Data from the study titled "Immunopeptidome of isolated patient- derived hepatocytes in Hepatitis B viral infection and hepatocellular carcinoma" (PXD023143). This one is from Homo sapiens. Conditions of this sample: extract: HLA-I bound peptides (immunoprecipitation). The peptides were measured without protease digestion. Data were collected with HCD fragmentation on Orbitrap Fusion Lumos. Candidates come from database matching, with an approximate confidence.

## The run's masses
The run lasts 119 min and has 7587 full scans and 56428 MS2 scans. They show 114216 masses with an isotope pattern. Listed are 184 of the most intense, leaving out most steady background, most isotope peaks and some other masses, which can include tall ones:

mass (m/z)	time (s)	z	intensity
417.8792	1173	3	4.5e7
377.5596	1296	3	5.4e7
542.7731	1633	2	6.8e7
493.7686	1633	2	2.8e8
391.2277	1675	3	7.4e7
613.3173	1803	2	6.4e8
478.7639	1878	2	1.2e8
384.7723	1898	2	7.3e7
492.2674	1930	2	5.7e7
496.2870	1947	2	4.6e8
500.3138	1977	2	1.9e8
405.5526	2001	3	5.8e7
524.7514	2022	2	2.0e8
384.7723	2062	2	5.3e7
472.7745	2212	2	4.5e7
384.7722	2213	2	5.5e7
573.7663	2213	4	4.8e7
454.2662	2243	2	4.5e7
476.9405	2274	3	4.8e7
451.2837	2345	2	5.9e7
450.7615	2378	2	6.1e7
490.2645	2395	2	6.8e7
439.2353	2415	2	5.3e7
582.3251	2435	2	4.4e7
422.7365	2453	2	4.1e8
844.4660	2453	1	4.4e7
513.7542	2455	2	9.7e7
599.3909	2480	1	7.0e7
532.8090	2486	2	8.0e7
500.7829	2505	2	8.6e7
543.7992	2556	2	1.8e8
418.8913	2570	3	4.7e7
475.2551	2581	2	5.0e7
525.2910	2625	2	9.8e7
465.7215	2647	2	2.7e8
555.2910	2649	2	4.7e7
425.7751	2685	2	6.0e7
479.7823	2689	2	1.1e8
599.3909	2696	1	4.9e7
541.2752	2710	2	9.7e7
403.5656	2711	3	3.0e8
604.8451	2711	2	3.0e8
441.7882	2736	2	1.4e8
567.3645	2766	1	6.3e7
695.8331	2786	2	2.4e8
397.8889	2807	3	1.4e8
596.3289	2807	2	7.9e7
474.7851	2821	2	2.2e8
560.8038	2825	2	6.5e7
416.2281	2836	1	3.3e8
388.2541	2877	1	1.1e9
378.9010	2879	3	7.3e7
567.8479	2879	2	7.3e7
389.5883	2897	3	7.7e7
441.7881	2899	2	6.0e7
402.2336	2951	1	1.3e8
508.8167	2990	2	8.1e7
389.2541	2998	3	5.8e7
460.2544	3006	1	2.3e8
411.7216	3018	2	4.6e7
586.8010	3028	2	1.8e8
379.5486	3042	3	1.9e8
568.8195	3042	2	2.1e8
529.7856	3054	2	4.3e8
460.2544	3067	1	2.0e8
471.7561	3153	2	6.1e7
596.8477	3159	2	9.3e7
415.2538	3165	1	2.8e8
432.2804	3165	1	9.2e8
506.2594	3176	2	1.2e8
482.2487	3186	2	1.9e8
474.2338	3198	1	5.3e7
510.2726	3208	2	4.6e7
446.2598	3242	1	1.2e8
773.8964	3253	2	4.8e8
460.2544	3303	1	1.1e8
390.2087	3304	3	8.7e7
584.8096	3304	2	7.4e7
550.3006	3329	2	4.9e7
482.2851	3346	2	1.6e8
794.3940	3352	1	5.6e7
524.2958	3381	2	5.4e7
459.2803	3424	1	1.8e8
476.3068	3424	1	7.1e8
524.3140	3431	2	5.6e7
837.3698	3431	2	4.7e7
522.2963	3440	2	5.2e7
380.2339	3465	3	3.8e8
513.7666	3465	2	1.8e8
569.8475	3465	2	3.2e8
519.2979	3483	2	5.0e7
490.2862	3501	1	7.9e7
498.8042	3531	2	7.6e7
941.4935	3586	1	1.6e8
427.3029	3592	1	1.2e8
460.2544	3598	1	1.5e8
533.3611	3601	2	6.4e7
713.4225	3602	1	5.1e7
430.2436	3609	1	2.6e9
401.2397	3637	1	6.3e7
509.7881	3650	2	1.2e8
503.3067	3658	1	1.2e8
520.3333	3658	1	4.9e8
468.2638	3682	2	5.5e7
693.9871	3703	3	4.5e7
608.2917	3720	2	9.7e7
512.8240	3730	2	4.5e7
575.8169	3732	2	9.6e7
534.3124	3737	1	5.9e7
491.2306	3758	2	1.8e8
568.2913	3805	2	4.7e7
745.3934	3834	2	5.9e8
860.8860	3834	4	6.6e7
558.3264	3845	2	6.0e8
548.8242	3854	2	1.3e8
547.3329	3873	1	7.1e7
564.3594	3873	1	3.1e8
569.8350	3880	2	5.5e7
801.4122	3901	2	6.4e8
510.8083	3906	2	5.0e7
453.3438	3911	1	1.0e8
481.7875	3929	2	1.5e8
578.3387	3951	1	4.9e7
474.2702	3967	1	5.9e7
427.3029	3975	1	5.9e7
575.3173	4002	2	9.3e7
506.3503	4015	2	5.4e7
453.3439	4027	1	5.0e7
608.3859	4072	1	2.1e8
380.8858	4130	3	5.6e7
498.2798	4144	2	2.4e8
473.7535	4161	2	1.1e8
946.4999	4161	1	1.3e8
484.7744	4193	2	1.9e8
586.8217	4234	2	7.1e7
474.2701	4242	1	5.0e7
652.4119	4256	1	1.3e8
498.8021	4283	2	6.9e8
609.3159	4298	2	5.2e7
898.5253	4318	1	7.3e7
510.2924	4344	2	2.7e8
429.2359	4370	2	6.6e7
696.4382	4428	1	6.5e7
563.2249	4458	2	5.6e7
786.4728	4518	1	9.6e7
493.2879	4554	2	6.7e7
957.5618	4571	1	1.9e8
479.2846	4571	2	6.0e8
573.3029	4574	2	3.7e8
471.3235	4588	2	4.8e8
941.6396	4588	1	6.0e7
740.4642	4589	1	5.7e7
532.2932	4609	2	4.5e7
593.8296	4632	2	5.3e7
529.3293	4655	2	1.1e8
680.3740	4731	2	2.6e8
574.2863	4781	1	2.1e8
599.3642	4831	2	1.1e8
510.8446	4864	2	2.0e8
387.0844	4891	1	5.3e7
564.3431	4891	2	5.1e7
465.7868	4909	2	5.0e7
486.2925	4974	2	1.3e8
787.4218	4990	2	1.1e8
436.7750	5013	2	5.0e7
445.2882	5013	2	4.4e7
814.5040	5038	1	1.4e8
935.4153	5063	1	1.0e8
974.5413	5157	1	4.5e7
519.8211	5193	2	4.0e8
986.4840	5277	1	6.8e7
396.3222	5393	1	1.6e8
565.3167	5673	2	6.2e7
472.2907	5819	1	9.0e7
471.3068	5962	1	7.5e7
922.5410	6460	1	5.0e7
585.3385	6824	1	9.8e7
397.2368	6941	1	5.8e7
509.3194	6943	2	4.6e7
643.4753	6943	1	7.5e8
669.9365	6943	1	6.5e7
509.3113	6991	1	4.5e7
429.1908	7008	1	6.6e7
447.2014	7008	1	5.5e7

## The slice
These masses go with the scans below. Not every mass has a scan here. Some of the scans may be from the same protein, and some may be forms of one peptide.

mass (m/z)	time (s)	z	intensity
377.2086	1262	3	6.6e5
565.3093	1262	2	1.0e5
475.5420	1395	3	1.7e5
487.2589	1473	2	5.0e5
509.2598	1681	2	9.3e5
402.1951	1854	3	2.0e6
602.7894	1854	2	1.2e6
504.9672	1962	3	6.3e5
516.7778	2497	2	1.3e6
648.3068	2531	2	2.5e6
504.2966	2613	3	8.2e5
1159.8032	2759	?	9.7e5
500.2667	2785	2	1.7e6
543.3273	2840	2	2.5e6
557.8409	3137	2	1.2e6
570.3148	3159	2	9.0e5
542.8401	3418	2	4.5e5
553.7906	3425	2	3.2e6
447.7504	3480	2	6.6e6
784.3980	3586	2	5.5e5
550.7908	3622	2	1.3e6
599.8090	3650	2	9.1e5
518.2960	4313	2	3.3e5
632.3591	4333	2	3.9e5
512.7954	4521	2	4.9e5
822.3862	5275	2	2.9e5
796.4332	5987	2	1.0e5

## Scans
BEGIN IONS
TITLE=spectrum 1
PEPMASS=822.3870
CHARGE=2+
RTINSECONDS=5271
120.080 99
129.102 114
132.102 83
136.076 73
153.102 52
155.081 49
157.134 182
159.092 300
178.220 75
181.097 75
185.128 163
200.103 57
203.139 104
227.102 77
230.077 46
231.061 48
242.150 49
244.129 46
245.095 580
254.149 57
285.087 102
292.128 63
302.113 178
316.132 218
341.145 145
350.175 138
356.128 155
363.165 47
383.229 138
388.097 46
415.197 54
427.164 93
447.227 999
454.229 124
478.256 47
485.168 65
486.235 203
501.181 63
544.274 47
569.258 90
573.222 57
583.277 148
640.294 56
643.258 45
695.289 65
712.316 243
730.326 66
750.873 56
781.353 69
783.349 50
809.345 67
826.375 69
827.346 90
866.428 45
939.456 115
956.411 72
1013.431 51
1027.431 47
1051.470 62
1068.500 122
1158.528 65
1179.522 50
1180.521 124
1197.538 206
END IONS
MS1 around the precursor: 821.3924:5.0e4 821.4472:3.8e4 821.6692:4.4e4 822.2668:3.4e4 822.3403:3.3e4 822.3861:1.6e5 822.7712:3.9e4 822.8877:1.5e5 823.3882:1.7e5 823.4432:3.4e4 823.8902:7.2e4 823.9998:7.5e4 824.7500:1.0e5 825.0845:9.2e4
Peak assignments: y1 = 132.102, y2 = 203.139, y3 = 350.175, y4 = 447.227, y10 = 1158.528, b2 = 185.128, b4 = 486.235, b7 = 826.375, b8 = 939.456, b9 = 1068.500, b10 = 1197.538, y4-CH4SO = 383.229, b7-NH3 = 809.345, b9-NH3 = 1051.470, b10-H2O = 1179.522, b10-NH3 = 1180.521, a2 = 157.134, PE internal = 227.102, PM[Oxidation] internal = 245.095, WD internal = 302.113, PM[Oxidation]A internal = 316.132, PEN internal = 341.145, LWD internal = 415.197, PENL internal = 454.229, PENLEE internal = 712.316, immonium W = 159.092
Peptide: ALWDPENLEEPM[Oxidation]AL - confident
From: Coronin-1B (CORO1B, Q9BR76)

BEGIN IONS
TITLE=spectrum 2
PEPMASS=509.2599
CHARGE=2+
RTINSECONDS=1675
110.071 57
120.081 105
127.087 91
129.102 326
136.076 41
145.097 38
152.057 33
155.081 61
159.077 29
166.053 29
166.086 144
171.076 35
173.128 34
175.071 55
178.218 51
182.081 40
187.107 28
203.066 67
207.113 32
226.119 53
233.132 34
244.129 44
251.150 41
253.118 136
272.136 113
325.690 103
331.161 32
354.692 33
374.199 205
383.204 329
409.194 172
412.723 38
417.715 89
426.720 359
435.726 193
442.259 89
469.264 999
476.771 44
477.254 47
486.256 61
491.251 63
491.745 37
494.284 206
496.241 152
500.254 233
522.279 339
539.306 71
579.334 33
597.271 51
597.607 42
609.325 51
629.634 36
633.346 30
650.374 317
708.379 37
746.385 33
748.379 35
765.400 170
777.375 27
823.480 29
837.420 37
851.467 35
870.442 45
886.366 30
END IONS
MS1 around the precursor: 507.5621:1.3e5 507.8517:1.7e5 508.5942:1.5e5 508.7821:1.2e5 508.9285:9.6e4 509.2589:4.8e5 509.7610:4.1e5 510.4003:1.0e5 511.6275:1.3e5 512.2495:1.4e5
Peak assignments: y1 = 166.086, y2 = 253.118, y4 = 496.241, y5 = 609.325, y6 = 746.385, b2 = 272.136, b3 = 409.194, b4 = 522.279, b5 = 650.374, b5++ = 325.690, b6 = 765.400, b6++ = 383.204, b7++ = 426.720, b5-NH3 = 633.346, b6-NH3 = 748.379, b6-H2O++ = 374.199, b7-H2O++ = 417.715, a4 = 494.284, precursor-H2O++ = 500.254, DS-CO internal = 175.071, DS internal = 203.066, KD internal = 244.129, HI internal = 251.150, KDS internal = 331.161, immonium H = 110.071, immonium F = 120.081
Peptide: RDHIKDSF - confident
From: Protein max (MAX, P61244)

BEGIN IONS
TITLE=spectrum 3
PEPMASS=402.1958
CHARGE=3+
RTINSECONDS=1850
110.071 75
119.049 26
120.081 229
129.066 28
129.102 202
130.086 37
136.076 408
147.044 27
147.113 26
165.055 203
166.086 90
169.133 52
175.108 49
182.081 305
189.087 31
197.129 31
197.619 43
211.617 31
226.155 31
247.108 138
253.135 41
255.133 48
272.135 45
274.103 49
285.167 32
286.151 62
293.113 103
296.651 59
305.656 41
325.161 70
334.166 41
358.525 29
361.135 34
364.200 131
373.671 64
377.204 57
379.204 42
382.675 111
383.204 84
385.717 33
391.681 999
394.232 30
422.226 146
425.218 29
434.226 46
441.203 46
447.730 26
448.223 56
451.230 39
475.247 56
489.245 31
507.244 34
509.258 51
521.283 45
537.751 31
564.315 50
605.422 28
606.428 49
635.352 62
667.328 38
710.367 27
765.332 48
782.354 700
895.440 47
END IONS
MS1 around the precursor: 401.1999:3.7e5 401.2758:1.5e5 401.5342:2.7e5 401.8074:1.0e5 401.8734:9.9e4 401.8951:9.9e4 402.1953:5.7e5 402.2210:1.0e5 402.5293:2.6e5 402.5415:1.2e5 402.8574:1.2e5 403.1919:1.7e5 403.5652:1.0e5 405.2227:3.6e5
Peak assignments: y1 = 182.081, b2 = 285.167, b3 = 422.226, b3++ = 211.617, b4 = 509.258, b4++ = 255.133, b5++ = 305.656, b6 = 667.328, b6++ = 334.166, b7 = 782.354, b7++ = 391.681, b8 = 895.440, b8++ = 448.223, y2-NH3 = 293.113, b5-H2O++ = 296.651, b6-H2O++ = 325.161, b7-NH3 = 765.332, b7-H2O++ = 382.675, a3 = 394.232, ST internal = 189.087, TGD internal = 274.103, STGD internal = 361.135, immonium H = 110.071, immonium Y = 136.076
Peptide: RQHSTGDLQY - confident
From: Transcription factor Spi-C (SPIC, Q8N5J4)

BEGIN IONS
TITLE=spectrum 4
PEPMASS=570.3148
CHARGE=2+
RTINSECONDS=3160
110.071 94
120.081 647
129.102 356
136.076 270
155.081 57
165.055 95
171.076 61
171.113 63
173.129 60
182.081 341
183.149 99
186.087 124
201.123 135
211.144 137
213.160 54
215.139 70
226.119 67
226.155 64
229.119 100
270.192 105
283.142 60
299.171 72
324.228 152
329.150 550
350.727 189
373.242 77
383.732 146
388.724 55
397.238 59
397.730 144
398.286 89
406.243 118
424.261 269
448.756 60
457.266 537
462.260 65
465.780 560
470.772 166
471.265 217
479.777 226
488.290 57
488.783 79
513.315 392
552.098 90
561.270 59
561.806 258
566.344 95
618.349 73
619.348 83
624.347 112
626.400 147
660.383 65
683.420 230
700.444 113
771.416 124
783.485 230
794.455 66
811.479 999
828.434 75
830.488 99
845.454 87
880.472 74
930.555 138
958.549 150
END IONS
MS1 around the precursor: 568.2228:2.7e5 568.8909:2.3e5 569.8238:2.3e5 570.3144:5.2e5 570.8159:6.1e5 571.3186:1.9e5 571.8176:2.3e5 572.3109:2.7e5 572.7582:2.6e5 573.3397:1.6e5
Peak assignments: y1 = 182.081, y2 = 329.150, b2 = 270.192, b3 = 398.286, b4 = 513.315, b5 = 626.400, b6 = 683.420, b7 = 811.479, b7++ = 406.243, b8 = 958.549, b8++ = 479.777, b7-NH3 = 794.455, b7-H2O++ = 397.238, b7-NH3++ = 397.730, b8-H2O++ = 470.772, b8-NH3++ = 471.265, a7 = 783.485, a8 = 930.555, precursor-NH3++ = 561.806, LG internal = 171.113, GQ internal = 186.087, DL-CO internal = 201.123, DL internal = 229.119, LGQ internal = 299.171, immonium F = 120.081, immonium Y = 136.076
Peptide: RIKDLGQFY - confident
From: EPM2A-interacting protein 1 (EPM2AIP1, Q7L775)

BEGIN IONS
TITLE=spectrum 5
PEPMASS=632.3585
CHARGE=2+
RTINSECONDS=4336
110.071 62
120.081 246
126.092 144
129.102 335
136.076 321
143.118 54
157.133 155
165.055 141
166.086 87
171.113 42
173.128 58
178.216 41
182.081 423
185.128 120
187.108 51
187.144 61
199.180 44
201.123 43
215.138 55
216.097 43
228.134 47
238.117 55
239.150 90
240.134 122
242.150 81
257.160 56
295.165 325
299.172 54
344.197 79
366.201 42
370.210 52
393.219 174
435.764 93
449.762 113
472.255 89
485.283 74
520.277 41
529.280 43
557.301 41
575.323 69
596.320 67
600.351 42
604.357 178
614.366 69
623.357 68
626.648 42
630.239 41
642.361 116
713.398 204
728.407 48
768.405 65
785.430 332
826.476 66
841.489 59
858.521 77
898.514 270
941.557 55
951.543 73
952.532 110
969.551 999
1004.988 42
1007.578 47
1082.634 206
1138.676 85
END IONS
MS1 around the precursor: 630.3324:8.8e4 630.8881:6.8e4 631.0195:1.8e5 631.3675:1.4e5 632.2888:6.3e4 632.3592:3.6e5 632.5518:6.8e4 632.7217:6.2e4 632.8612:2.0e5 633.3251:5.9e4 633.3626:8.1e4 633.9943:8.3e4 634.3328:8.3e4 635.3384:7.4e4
Peak assignments: y1 = 182.081, y2 = 295.165, y3 = 366.201, b2 = 257.160, b5 = 600.351, b6 = 728.407, b7 = 785.430, b7++ = 393.219, b8 = 898.514, b8++ = 449.762, b9 = 969.551, b9++ = 485.283, b10 = 1082.634, b2-H2O = 239.150, b2-NH3 = 240.134, b7-NH3 = 768.405, b9-H2O = 951.543, b9-NH3 = 952.532, a9 = 941.557, precursor-H2O++ = 623.357, GL-CO internal = 143.118, LA-CO internal = 157.133, GL internal = 171.113, LA internal = 185.128, VQ internal = 228.134, GLA internal = 242.150, QGL internal = 299.172, PFV internal = 344.197, QGLA internal = 370.210, QPFV internal = 472.255, PFVQG internal = 529.280, PFVQGL internal = 642.361, immonium F = 120.081, immonium Y = 136.076
Peptide: KQPFVQGLALY - confident
From: Angiotensinogen (AGT, P01019)

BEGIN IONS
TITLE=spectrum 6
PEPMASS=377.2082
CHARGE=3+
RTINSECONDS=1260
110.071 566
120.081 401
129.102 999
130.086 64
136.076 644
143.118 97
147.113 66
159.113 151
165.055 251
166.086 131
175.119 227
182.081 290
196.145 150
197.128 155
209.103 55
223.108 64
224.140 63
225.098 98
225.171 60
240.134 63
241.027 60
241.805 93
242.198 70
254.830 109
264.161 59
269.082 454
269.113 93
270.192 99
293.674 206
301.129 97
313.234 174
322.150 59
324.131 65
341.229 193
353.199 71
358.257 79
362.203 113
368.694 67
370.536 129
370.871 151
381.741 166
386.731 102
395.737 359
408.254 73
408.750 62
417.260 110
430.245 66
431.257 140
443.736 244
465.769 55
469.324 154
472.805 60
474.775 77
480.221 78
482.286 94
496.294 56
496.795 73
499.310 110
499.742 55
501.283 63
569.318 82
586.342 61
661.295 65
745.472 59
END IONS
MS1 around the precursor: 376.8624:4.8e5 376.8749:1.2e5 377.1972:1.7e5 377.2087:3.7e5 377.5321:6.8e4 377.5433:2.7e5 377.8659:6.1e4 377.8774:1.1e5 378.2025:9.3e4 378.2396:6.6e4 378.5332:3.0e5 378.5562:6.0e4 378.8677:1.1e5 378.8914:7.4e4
Peak assignments: y1 = 182.081, y2 = 269.113, y6 = 661.295, b2 = 270.192, b3 = 341.229, b4 = 469.324, b7++ = 395.737, b8++ = 431.257, b9++ = 474.775, b7-H2O++ = 386.731, b9-H2O++ = 465.769, a2 = 242.198, a3 = 313.234, PSH internal = 322.150, PSHAS internal = 480.221, immonium H = 110.071, immonium Y = 136.076
Peptide: RIAKPSHASY - confident
From: Ras-associated and pleckstrin homology domains-containing protein 1 (RAPH1, Q70E73)

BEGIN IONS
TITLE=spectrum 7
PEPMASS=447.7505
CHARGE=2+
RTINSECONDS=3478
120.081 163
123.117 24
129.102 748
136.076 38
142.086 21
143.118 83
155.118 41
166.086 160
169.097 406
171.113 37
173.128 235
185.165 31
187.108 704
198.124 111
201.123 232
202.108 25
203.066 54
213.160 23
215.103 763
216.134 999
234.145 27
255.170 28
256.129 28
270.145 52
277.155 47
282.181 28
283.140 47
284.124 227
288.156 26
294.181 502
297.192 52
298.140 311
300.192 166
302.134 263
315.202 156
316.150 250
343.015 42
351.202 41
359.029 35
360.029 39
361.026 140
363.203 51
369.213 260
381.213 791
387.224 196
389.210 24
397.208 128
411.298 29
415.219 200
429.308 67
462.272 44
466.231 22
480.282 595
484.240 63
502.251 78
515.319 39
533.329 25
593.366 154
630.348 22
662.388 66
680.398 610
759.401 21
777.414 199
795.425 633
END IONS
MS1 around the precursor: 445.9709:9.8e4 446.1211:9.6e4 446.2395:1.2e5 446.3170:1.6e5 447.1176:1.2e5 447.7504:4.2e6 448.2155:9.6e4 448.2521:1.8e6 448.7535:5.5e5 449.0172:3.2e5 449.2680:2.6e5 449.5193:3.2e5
Peak assignments: y1 = 166.086, y2 = 294.181, y3 = 381.213, y4 = 480.282, y5 = 593.366, y6 = 680.398, y7 = 795.425, b2 = 215.103, b3 = 302.134, b4 = 415.219, y2-NH3 = 277.155, y3-H2O = 363.203, y4-H2O = 462.272, y6-H2O = 662.388, y7-H2O = 777.414, y7-H2O++ = 389.210, b3-H2O = 284.124, b4-H2O = 397.208, a2 = 187.108, a4 = 387.224, SL-CO internal = 173.128, LV-CO internal = 185.165, SK-H2O internal = 198.124, SL internal = 201.123, DS internal = 203.066, LV internal = 213.160, SK internal = 216.134, SLV-H2O internal = 282.181, VSK-H2O internal = 297.192, DSL-H2O internal = 298.140, SLV internal = 300.192, VSK internal = 315.202, DSL internal = 316.150, immonium F = 120.081
Peptide: VDSLVSKF - confident
From: Ras-associated and pleckstrin homology domains-containing protein 1 (RAPH1, Q70E73)

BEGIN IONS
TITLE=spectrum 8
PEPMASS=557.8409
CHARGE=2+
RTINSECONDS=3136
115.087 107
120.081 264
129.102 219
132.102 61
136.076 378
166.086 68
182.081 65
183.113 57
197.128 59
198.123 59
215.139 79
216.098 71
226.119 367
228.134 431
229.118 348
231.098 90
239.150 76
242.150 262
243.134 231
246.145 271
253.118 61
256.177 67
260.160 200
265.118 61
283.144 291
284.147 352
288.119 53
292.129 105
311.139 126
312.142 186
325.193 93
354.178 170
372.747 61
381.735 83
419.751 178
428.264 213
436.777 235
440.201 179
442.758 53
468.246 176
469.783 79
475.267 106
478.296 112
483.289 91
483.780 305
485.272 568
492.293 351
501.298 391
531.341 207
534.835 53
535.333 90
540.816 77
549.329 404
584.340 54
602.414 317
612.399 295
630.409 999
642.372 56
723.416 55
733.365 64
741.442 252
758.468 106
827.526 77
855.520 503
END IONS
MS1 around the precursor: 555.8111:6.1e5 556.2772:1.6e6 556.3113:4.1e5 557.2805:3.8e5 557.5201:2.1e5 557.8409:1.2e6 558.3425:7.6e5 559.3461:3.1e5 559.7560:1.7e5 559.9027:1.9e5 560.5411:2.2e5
Peak assignments: y1 = 132.102, y2 = 260.160, y4 = 485.272, y5 = 584.340, b2 = 256.177, b4 = 531.341, b5 = 630.409, b7 = 855.520, b7++ = 428.264, b8++ = 492.293, y2-H2O = 242.150, y2-NH3 = 243.134, y4-NH3 = 468.246, b2-NH3 = 239.150, b5-H2O = 612.399, b7-NH3++ = 419.751, b8-H2O++ = 483.289, b8-NH3++ = 483.780, a5 = 602.414, a7 = 827.526, precursor-NH3++ = 549.329, VP internal = 197.128, PQ-CO internal = 198.123, PQ internal = 226.119, PQQ internal = 354.178, immonium F = 120.081
Peptide: VRFKVPQQI - confident
From: Monoacylglycerol lipase ABHD6 (ABHD6, Q9BV23)

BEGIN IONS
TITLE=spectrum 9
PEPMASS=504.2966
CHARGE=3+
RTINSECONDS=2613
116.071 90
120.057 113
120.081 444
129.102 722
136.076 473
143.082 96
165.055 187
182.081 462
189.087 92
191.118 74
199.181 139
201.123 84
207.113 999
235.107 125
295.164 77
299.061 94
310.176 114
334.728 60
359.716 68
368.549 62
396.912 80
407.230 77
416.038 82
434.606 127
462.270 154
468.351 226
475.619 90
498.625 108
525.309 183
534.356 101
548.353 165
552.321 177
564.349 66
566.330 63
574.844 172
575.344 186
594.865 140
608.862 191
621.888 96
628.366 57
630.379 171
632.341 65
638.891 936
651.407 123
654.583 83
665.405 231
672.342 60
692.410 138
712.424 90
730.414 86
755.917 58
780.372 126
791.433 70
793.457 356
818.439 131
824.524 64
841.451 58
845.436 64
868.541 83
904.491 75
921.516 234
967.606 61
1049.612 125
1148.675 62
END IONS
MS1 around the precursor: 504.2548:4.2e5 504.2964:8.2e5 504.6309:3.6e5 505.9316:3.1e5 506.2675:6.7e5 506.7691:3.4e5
Peak assignments: y1 = 182.081, y2 = 295.164, y4 = 564.349, y5 = 692.410, y6 = 793.457, y7 = 921.516, y8 = 1049.612, y8++ = 525.309, y9 = 1148.675, y9++ = 574.844, y10++ = 638.891, y11++ = 712.424, b2 = 235.107, b4 = 462.270, b6++ = 359.716, b9++ = 552.321, b10++ = 608.862, b11++ = 665.405, y7-NH3 = 904.491, y9-NH3++ = 566.330, y10-NH3++ = 630.379, a2 = 207.113, precursor-NH3+++ = 498.625, immonium F = 120.081, immonium Y = 136.076, y9++ 13C = 575.344
Peptide: SFKVKQTQRILY - confident
From: Glycine N-acyltransferase (GLYAT, Q6IB77)

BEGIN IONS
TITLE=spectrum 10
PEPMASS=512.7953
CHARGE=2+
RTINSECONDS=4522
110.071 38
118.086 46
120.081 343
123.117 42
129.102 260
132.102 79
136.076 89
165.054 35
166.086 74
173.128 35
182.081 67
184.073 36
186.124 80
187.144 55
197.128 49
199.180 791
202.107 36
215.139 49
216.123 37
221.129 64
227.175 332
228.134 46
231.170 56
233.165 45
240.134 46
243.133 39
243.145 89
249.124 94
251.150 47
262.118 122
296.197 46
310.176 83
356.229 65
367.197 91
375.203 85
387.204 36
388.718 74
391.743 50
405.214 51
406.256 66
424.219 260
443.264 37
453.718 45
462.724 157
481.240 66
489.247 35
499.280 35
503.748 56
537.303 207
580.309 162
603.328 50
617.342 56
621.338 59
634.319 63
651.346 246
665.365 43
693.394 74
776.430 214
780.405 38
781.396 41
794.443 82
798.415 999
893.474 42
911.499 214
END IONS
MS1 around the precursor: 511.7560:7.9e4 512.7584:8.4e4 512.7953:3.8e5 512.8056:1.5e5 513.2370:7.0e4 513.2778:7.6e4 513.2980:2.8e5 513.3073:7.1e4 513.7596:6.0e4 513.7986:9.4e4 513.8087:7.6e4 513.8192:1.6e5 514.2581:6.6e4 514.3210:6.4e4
Peak assignments: y1 = 182.081, y2 = 310.176, y3 = 367.197, y4 = 424.219, y5 = 537.303, y6 = 651.346, y7 = 798.415, y8 = 911.499, b2 = 227.175, y6-NH3 = 634.319, b3-H2O = 356.229, a2 = 199.180, GK internal = 186.124, NL internal = 228.134, GGK internal = 243.145, FN internal = 262.118, LFN internal = 375.203, immonium F = 120.081, immonium Y = 136.076
Peptide: LLFNLGGKY - confident
From: Transmembrane ascorbate-dependent reductase CYB561 (CYB561, P49447)
Probable co-eluting peptide: HLTEVLTLV/2 at m/z 512.81, with y1 = 118.086, y2 = 231.170, b2 = 251.150, b4 = 481.240, b5 = 580.309, b6 = 693.394, b7 = 794.443

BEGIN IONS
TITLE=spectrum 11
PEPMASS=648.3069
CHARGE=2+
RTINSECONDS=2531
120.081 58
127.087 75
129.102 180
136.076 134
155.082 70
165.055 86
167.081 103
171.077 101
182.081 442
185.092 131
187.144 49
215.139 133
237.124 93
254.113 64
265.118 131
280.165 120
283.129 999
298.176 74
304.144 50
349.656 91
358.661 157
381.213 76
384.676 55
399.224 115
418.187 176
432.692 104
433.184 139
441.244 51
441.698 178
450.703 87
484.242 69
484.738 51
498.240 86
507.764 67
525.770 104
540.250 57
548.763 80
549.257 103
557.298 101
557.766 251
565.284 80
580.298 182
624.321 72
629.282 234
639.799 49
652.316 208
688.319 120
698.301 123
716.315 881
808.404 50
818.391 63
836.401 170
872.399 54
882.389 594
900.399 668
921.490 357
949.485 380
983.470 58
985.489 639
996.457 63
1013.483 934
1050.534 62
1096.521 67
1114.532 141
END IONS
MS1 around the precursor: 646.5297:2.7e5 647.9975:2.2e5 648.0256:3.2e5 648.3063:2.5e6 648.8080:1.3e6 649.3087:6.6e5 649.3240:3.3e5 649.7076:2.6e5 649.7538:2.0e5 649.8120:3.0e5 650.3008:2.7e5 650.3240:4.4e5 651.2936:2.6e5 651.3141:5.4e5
Peak assignments: y1 = 182.081, y2 = 283.129, y5 = 580.298, b2 = 304.144, b3 = 418.187, b5 = 629.282, b6 = 716.315, b6++ = 358.661, b8 = 900.399, b8++ = 450.703, b9 = 1013.483, b10 = 1114.532, b10++ = 557.766, y2-H2O = 265.118, b5-CH4SO = 565.284, b6-CH4SO = 652.316, b6-H2O = 698.301, b6-H2O++ = 349.656, b8-CH4SO = 836.401, b8-H2O = 882.389, b8-H2O++ = 441.698, b9-CH4SO = 949.485, b9-NH3 = 996.457, b9-H2O++ = 498.240, b10-CH4SO = 1050.534, b10-H2O = 1096.521, b10-H2O++ = 548.763, b10-NH3++ = 549.257, a6 = 688.319, a8 = 872.399, a9 = 985.489, precursor-NH3++ = 639.799, SP-H2O internal = 167.081, SP internal = 185.092, IT-CO internal = 187.144, IT internal = 215.139, PSI-H2O internal = 280.165, PSI internal = 298.176, PSIT internal = 399.224, immonium Y = 136.076
Peptide: RM[Oxidation]NPNSPSITY - confident
From: Enhancer of rudimentary homolog (ERH, P84090)

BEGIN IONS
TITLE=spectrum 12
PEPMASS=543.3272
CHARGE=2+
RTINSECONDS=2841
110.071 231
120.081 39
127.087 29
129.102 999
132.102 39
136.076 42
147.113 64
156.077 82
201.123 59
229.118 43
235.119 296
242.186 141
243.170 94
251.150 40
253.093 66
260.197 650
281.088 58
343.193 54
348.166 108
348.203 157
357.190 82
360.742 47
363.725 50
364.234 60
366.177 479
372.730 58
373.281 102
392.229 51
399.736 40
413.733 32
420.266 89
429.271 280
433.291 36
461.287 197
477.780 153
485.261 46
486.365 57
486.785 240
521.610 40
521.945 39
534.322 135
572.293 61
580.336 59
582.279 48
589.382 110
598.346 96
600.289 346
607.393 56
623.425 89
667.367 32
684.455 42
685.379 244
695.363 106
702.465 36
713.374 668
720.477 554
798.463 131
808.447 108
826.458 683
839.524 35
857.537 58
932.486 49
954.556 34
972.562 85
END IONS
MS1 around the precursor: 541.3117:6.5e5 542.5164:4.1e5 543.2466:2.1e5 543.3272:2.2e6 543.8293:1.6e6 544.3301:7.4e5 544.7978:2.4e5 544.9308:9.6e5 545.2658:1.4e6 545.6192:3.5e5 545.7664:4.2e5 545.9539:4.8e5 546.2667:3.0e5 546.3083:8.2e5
Peak assignments: y1 = 132.102, y2 = 260.197, y3 = 373.281, y4 = 486.365, y5 = 623.425, y6 = 720.477, y6++ = 360.742, y7 = 857.537, y7++ = 429.271, y8 = 972.562, y8++ = 486.785, b2 = 229.118, b3 = 366.177, b5 = 600.289, b6 = 713.374, b6++ = 357.190, b7 = 826.458, b7++ = 413.733, b8 = 954.556, b8++ = 477.780, y2-H2O = 242.186, y2-NH3 = 243.170, b3-H2O = 348.166, b5-H2O = 582.279, b6-H2O = 695.363, b7-H2O = 808.447, a2 = 201.123, a5 = 572.293, a6 = 685.379, a7 = 798.463, precursor-H2O++ = 534.322, HP internal = 235.119, HI internal = 251.150, DH internal = 253.093, PHI internal = 348.203, HII internal = 364.234, PHII internal = 461.287, HPHI internal = 485.261, PHIIK internal = 589.382, immonium H = 110.071
Peptide: LDHPHIIKL - confident
From: Serine/threonine-protein kinase SIK2 (SIK2, Q9H0K1)

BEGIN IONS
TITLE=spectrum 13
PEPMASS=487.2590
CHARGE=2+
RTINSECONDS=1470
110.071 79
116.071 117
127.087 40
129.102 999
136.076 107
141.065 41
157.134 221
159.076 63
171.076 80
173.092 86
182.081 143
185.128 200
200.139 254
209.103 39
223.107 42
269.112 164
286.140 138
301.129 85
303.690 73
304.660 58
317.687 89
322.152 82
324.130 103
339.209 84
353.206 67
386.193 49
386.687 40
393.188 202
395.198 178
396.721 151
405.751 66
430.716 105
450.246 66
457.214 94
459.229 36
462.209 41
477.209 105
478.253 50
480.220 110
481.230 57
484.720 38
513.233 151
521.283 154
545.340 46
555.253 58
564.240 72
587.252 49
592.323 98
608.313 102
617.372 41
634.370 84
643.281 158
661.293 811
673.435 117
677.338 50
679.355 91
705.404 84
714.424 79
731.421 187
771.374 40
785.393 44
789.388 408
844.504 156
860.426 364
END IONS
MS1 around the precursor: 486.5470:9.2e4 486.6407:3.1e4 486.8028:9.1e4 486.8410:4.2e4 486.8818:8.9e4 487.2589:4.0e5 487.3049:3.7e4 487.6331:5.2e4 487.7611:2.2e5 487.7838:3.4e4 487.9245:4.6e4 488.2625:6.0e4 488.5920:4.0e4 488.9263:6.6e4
Relative to scan 6, the neutral mass is about 156.10 Da lighter. The peaks in common include that scan's y1, y2 and y6. Moved by the same mass, divided by the ion's charge: that scan's b3 to 185.128 (b2 here), b7++ to 317.687 (b6++ here), b8++ to 353.206 (b7++ here), b9++ to 396.721 (b8++ here).
Peak assignments: y1 = 182.081, y2 = 269.112, y4 = 477.209, y5 = 564.240, y6 = 661.293, y7 = 789.388, y7++ = 395.198, y8 = 860.426, y8++ = 430.716, b2 = 185.128, b6 = 634.370, b6++ = 317.687, b7 = 705.404, b7++ = 353.206, b8++ = 396.721, y6-H2O = 643.281, y7-H2O = 771.374, y7-H2O++ = 386.193, y7-NH3++ = 386.687, a2 = 157.134, precursor-H2O++ = 478.253, AS-H2O internal = 141.065, AS internal = 159.076, AK internal = 200.139, HA internal = 209.103, PSH internal = 322.152, PSHA internal = 393.188, KPSH internal = 450.246, PSHAS internal = 480.220, immonium H = 110.071, immonium Y = 136.076
Peptide: IAKPSHASY - confident
From: Ras-associated and pleckstrin homology domains-containing protein 1 (RAPH1, Q70E73)

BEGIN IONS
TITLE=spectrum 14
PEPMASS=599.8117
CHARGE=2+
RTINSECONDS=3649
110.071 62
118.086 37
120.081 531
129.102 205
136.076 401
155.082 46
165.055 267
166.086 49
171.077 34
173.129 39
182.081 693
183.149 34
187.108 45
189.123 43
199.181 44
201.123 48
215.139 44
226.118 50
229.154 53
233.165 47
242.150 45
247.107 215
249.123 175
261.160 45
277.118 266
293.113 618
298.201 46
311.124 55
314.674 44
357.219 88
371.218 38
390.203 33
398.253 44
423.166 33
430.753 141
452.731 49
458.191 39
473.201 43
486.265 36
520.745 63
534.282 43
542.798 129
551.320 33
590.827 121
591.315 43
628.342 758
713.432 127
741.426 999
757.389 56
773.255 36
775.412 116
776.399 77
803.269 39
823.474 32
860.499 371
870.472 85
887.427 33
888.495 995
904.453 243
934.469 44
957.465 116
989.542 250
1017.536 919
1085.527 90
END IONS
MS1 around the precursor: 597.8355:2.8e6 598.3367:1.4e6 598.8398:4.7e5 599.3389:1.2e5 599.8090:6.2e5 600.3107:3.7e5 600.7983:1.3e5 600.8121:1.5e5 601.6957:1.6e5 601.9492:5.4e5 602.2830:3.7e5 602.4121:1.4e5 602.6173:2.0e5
Peak assignments: y1 = 182.081, y2 = 311.124, y3 = 458.191, y7 = 957.465, y8 = 1085.527, b2 = 242.150, b3 = 398.253, b5 = 628.342, b5++ = 314.674, b6 = 741.426, b6++ = 371.218, b7 = 888.495, b8 = 1017.536, y2-H2O = 293.113, a6 = 713.432, a7 = 860.499, a8 = 989.542, IF-CO internal = 233.165, FE-CO internal = 249.123, IF internal = 261.160, FE internal = 277.118, EIF internal = 390.203, immonium F = 120.081, immonium Y = 136.076
Peptide: IQRTEIFEY - fairly confident
From: Protein transport protein Sec16B (SEC16B, Q96JE7)

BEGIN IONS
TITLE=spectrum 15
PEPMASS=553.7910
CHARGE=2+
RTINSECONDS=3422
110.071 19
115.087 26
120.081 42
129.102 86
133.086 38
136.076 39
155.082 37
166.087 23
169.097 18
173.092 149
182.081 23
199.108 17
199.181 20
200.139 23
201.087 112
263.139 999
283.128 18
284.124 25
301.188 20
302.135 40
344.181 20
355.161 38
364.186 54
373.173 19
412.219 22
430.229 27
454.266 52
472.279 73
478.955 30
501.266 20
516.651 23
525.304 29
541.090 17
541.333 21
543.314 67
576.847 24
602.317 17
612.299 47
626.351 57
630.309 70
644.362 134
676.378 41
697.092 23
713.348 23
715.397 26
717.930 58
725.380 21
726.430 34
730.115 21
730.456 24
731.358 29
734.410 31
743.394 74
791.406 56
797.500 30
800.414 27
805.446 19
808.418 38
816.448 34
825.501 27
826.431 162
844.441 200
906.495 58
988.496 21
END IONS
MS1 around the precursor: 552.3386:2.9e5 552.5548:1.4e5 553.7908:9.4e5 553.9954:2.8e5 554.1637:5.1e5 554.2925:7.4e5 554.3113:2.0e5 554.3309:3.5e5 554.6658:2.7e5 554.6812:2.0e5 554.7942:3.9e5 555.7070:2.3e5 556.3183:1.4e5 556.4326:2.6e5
Peak assignments: y1 = 166.087, y2 = 263.139, y3 = 364.186, y6 = 734.410, y7 = 805.446, y8 = 906.495, b2 = 201.087, b3 = 302.135, b4 = 373.173, b5 = 501.266, b6 = 630.309, b7 = 743.394, b8 = 844.441, b3-H2O = 284.124, b4-H2O = 355.161, b6-H2O = 612.299, b7-H2O = 725.380, b8-H2O = 826.431, a2 = 173.092, a6 = 602.317, a7 = 715.397, a8 = 816.448, TP internal = 199.108, AK internal = 200.139, TAK internal = 301.188, ELT internal = 344.181, ETAK internal = 430.229, KELT internal = 472.279, immonium F = 120.081
Peptide: AETAKELTPF - confident
From: Glycine N-acyltransferase (GLYAT, Q6IB77)

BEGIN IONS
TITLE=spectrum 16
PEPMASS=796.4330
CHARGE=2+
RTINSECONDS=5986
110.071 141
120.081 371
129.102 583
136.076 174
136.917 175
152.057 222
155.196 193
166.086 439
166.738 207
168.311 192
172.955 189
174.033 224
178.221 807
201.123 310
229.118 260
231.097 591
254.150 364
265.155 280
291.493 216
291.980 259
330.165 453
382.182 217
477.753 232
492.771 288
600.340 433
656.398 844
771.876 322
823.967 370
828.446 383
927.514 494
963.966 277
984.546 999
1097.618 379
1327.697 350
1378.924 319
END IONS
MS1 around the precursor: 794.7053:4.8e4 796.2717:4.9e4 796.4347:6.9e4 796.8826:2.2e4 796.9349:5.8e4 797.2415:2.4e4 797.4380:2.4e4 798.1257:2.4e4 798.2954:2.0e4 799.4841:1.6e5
Peak assignments: y1 = 166.086, y2 = 265.155, b2 = 229.118, b6 = 656.398, b8 = 828.446, b9 = 927.514, b10++ = 492.771, b11 = 1097.618, a2 = 201.123, TE internal = 231.097, TEV internal = 330.165, immonium F = 120.081
Peptide: DLKSVLGDVGITEVF - confident
From: Alpha-1-antiproteinase (SERPINA1, P34955, Bos taurus), a common contaminant

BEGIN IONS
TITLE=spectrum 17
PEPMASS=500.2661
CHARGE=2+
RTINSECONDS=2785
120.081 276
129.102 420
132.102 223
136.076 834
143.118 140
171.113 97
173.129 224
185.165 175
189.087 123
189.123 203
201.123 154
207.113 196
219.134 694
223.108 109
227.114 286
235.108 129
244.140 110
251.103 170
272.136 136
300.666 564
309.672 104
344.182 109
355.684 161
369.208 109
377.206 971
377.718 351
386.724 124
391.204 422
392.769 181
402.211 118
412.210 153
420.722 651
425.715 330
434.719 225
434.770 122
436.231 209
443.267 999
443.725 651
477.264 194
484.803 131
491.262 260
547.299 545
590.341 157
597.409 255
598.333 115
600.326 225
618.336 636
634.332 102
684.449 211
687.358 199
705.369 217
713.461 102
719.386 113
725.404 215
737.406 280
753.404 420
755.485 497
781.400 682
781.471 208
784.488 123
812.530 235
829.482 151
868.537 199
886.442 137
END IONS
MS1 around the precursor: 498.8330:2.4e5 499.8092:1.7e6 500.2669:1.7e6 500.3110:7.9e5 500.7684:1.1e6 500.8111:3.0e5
Peak assignments: y1 = 132.102, y2 = 219.134, b2 = 272.136, b4 = 547.299, b5 = 618.336, b5++ = 309.672, b6 = 781.400, b6++ = 391.204, b7++ = 434.719, y2-H2O = 201.123, b5-H2O = 600.326, b5-H2O++ = 300.666, b7-H2O++ = 425.715, a2 = 244.140, a5 = 590.341, a6 = 753.404, precursor-H2O++ = 491.262, immonium F = 120.081, immonium Y = 136.076
Peptide: RDFKAYSL - confident
From: EPM2A-interacting protein 1 (EPM2AIP1, Q7L775)

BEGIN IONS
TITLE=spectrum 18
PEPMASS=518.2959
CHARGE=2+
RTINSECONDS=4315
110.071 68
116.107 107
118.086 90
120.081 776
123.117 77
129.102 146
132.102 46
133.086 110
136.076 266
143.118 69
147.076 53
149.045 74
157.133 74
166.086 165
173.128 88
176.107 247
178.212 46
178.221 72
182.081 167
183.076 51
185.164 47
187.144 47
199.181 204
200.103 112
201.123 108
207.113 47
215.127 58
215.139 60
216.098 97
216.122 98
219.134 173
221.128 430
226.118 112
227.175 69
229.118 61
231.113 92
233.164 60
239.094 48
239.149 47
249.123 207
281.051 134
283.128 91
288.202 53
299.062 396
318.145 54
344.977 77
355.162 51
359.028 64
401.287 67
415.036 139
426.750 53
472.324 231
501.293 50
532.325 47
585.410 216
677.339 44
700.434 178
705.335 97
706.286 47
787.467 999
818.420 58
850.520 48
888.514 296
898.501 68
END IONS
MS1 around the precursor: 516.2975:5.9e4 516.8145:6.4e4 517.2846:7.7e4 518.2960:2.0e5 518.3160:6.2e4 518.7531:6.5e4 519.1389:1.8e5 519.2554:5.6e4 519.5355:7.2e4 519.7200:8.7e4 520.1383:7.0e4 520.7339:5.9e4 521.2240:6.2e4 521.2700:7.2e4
Peak assignments: y1 = 132.102, y2 = 288.202, y3 = 401.287, y4 = 472.324, y5 = 585.410, y6 = 700.434, y7 = 787.467, y8 = 888.514, b2 = 249.123, b2-H2O = 231.113, b3-H2O = 318.145, a2 = 221.128, DI-CO internal = 201.123, DI internal = 229.118, immonium F = 120.081
Peptide: FTSDIALRL - confident
From: Protein zyg-11 homolog B (ZYG11B, Q9C0D3)

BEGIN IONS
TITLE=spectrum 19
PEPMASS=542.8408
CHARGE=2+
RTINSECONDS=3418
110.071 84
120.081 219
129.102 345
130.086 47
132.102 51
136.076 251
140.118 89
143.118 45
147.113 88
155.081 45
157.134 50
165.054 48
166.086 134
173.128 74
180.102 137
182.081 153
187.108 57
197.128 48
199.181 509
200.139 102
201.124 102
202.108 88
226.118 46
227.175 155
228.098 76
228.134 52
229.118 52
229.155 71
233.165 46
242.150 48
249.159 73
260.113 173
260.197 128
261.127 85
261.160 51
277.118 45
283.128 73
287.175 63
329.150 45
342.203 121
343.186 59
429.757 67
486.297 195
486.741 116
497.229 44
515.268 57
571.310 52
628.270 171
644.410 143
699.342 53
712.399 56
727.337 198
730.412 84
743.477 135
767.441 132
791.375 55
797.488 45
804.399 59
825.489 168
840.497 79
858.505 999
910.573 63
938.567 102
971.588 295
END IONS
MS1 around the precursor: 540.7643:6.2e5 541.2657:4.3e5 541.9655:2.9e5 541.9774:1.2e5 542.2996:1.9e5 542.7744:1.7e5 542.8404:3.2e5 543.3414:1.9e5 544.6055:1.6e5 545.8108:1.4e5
Peak assignments: y1 = 147.113, y2 = 260.197, y5 = 644.410, y6 = 743.477, y7 = 858.505, y7++ = 429.757, y8 = 971.588, y8++ = 486.297, b2 = 227.175, b3 = 342.203, b7 = 825.489, b8 = 938.567, y1-H2O = 129.102, y1-NH3 = 130.086, y7-H2O = 840.497, a2 = 199.181, a7 = 797.488, a8 = 910.573, LD-CO internal = 201.124, LD internal = 229.118
Peptide: ILDVVRELK - confident
From: Protein zyg-11 homolog B (ZYG11B, Q9C0D3)

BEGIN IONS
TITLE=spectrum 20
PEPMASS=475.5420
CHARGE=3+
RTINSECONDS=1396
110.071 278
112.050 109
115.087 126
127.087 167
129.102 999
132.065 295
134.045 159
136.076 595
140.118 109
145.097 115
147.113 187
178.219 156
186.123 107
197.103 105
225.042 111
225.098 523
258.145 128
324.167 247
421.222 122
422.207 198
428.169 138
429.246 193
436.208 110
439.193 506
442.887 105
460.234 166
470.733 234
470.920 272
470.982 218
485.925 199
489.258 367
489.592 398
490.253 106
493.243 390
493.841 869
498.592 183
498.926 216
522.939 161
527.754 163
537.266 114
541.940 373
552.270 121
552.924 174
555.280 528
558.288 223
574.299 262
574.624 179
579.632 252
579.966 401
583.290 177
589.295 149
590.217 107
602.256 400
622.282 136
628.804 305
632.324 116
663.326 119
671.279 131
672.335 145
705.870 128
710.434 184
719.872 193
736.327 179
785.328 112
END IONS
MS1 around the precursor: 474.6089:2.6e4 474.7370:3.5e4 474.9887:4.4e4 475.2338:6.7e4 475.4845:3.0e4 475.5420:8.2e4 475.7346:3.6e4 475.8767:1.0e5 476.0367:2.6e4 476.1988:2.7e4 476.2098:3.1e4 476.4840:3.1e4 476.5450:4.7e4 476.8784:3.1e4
Peak assignments: y1 = 147.113, y3 = 422.207, y4 = 493.243, y5 = 622.282, y6 = 736.327, b2 = 225.098, b3 = 324.167, b4 = 439.193, b5 = 602.256, y1-H2O = 129.102, y2-NH3 = 258.145, y4-CH4SO = 429.246, y5-CH4SO = 558.288, y6-CH4SO = 672.335, b6-H2O = 671.279, b7-H2O = 785.328, a2 = 197.103, immonium H = 110.071, immonium Y = 136.076
Peptide: SHVDYSNEAM[Oxidation]QK - confident
From: Glycine N-acyltransferase (GLYAT, Q6IB77)

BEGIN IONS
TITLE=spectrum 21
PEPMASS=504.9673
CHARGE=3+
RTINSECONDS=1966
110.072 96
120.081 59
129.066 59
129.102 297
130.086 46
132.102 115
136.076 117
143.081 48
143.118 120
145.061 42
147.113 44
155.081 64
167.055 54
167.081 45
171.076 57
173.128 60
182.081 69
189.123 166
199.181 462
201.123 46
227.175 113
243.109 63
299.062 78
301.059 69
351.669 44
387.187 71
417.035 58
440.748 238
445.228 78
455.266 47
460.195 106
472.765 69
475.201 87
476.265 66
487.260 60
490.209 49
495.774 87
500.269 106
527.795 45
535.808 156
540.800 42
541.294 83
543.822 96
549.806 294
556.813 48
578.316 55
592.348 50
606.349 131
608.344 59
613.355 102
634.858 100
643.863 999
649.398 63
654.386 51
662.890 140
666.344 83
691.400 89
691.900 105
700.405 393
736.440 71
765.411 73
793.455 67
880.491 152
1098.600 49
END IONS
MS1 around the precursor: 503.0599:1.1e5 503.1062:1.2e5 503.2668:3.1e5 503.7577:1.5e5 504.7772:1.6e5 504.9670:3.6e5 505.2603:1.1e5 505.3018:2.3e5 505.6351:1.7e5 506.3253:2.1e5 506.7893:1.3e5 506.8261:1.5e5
Peak assignments: no ion series assigned
Peptide: unknown

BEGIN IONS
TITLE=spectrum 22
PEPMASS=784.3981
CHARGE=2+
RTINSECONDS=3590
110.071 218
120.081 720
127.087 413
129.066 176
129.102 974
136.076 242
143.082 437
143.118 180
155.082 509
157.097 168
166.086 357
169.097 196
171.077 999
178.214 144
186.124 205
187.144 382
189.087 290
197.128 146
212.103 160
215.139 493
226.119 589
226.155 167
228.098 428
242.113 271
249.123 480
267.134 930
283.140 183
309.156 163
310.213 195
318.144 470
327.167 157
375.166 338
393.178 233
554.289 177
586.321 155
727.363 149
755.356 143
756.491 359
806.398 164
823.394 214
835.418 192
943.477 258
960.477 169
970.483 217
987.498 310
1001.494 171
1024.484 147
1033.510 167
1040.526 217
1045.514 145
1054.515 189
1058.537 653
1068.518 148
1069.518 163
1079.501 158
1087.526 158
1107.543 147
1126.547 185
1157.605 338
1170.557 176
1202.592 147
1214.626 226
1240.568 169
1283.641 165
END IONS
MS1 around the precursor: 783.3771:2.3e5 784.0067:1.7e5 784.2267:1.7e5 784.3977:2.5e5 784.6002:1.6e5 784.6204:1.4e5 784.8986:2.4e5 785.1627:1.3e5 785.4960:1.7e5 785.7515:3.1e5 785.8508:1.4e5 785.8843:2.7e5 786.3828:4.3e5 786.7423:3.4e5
Peak assignments: y1 = 166.086, y2 = 267.134, y12 = 1240.568, b2 = 215.139, b9 = 987.498, b10 = 1058.537, b11 = 1157.605, b12 = 1214.626, y2-H2O = 249.123, y4-H2O = 393.178, b2-H2O = 197.128, b3-H2O = 310.213, b10-H2O = 1040.526, b13-H2O = 1283.641, a2 = 187.144, immonium F = 120.081
Peptide: LTIDEKGTEAVGSTF - confident
From: Alpha-1-antiproteinase (SERPINA1, P34955, Bos taurus), a common contaminant

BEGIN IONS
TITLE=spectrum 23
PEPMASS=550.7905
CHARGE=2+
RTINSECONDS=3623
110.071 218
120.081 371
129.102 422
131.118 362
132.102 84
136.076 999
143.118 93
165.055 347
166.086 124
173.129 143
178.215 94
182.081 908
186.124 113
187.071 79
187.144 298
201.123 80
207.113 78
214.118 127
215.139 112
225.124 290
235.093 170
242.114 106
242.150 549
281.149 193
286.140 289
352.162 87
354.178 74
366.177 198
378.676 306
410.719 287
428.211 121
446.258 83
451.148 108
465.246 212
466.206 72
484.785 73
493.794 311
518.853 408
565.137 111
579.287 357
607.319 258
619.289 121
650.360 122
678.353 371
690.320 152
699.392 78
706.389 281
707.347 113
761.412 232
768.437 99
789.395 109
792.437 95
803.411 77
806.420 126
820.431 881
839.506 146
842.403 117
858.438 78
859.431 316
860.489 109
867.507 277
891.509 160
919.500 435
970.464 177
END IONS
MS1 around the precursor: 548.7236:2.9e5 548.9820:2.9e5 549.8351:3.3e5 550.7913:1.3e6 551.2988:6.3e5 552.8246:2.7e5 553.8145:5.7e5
Peak assignments: y1 = 182.081, y2 = 281.149, y7 = 859.431, b2 = 242.150, b5 = 607.319, b6 = 706.389, b7 = 820.431, b7++ = 410.719, b8 = 919.500, y7-NH3 = 842.403, y8-NH3 = 970.464, b2-NH3 = 225.124, b7-NH3 = 803.411, a7 = 792.437, a8 = 891.509, VN-CO internal = 186.124, VN internal = 214.118, DHV internal = 352.162, LDH internal = 366.177, LDHV internal = 465.246, DHVN internal = 466.206, immonium H = 110.071, immonium Y = 136.076
Peptide: LQLDHVNVY - confident
From: Ras-associated and pleckstrin homology domains-containing protein 1 (RAPH1, Q70E73)

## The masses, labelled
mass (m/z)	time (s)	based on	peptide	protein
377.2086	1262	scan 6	RIAKPSHASY	RAPH1
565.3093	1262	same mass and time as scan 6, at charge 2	RIAKPSHASY	RAPH1
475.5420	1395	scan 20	SHVDYSNEAM[Oxidation]QK	GLYAT
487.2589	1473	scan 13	IAKPSHASY	RAPH1
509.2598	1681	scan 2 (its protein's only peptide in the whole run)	RDHIKDSF	MAX (rests on one peptide)
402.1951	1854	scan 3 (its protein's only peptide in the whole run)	RQHSTGDLQY	SPIC (rests on one peptide)
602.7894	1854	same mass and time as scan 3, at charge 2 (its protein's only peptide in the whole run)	RQHSTGDLQY	SPIC (rests on one peptide)
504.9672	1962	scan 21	not assigned	-
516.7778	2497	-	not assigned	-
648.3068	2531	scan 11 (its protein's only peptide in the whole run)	RM[Oxidation]NPNSPSITY	ERH (rests on one peptide)
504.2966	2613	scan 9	SFKVKQTQRILY	GLYAT
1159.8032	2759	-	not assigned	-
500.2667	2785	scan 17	RDFKAYSL	EPM2AIP1
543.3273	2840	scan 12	LDHPHIIKL	SIK2
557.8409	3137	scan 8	VRFKVPQQI	ABHD6
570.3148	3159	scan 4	RIKDLGQFY	EPM2AIP1
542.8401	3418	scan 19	ILDVVRELK	ZYG11B
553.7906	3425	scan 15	AETAKELTPF	GLYAT
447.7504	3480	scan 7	VDSLVSKF	RAPH1
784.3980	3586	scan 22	LTIDEKGTEAVGSTF	SERPINA1 of Bos taurus, a contaminant
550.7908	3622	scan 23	LQLDHVNVY	RAPH1
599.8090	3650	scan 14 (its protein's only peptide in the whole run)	IQRTEIFEY	SEC16B (rests on one peptide)
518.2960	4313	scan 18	FTSDIALRL	ZYG11B
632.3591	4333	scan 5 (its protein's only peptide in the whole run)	KQPFVQGLALY	AGT (rests on one peptide)
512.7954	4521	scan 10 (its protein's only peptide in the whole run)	LLFNLGGKY	CYB561 (rests on one peptide)
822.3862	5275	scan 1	ALWDPENLEEPM[Oxidation]AL	CORO1B
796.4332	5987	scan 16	DLKSVLGDVGITEVF	SERPINA1 of Bos taurus, a contaminant

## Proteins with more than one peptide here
- Scans 4 and 17: 2 peptides of EPM2A-interacting protein 1 (EPM2AIP1, Q7L775). These scans cover residues 170-177 and 521-529 of its 607 residues.
- Scans 6, 7, 13 and 23: 4 peptides of Ras-associated and pleckstrin homology domains-containing protein 1 (RAPH1, Q70E73). These scans cover residues 142-151, 443-451 and 997-1004 of its 1250 residues.
- Scans 9, 15 and 20: 3 peptides of Glycine N-acyltransferase (GLYAT, Q6IB77). These scans cover residues 123-134, 137-146 and 263-274 of its 296 residues.
- Scans 16 and 22: 2 peptides of Alpha-1-antiproteinase (SERPINA1, P34955, Bos taurus), a common contaminant. These scans cover residues 320-334 and 360-374 of its 416 residues.
- Scans 18 and 19: 2 peptides of Protein zyg-11 homolog B (ZYG11B, Q9C0D3). These scans cover residues 229-237 and 250-258 of its 744 residues.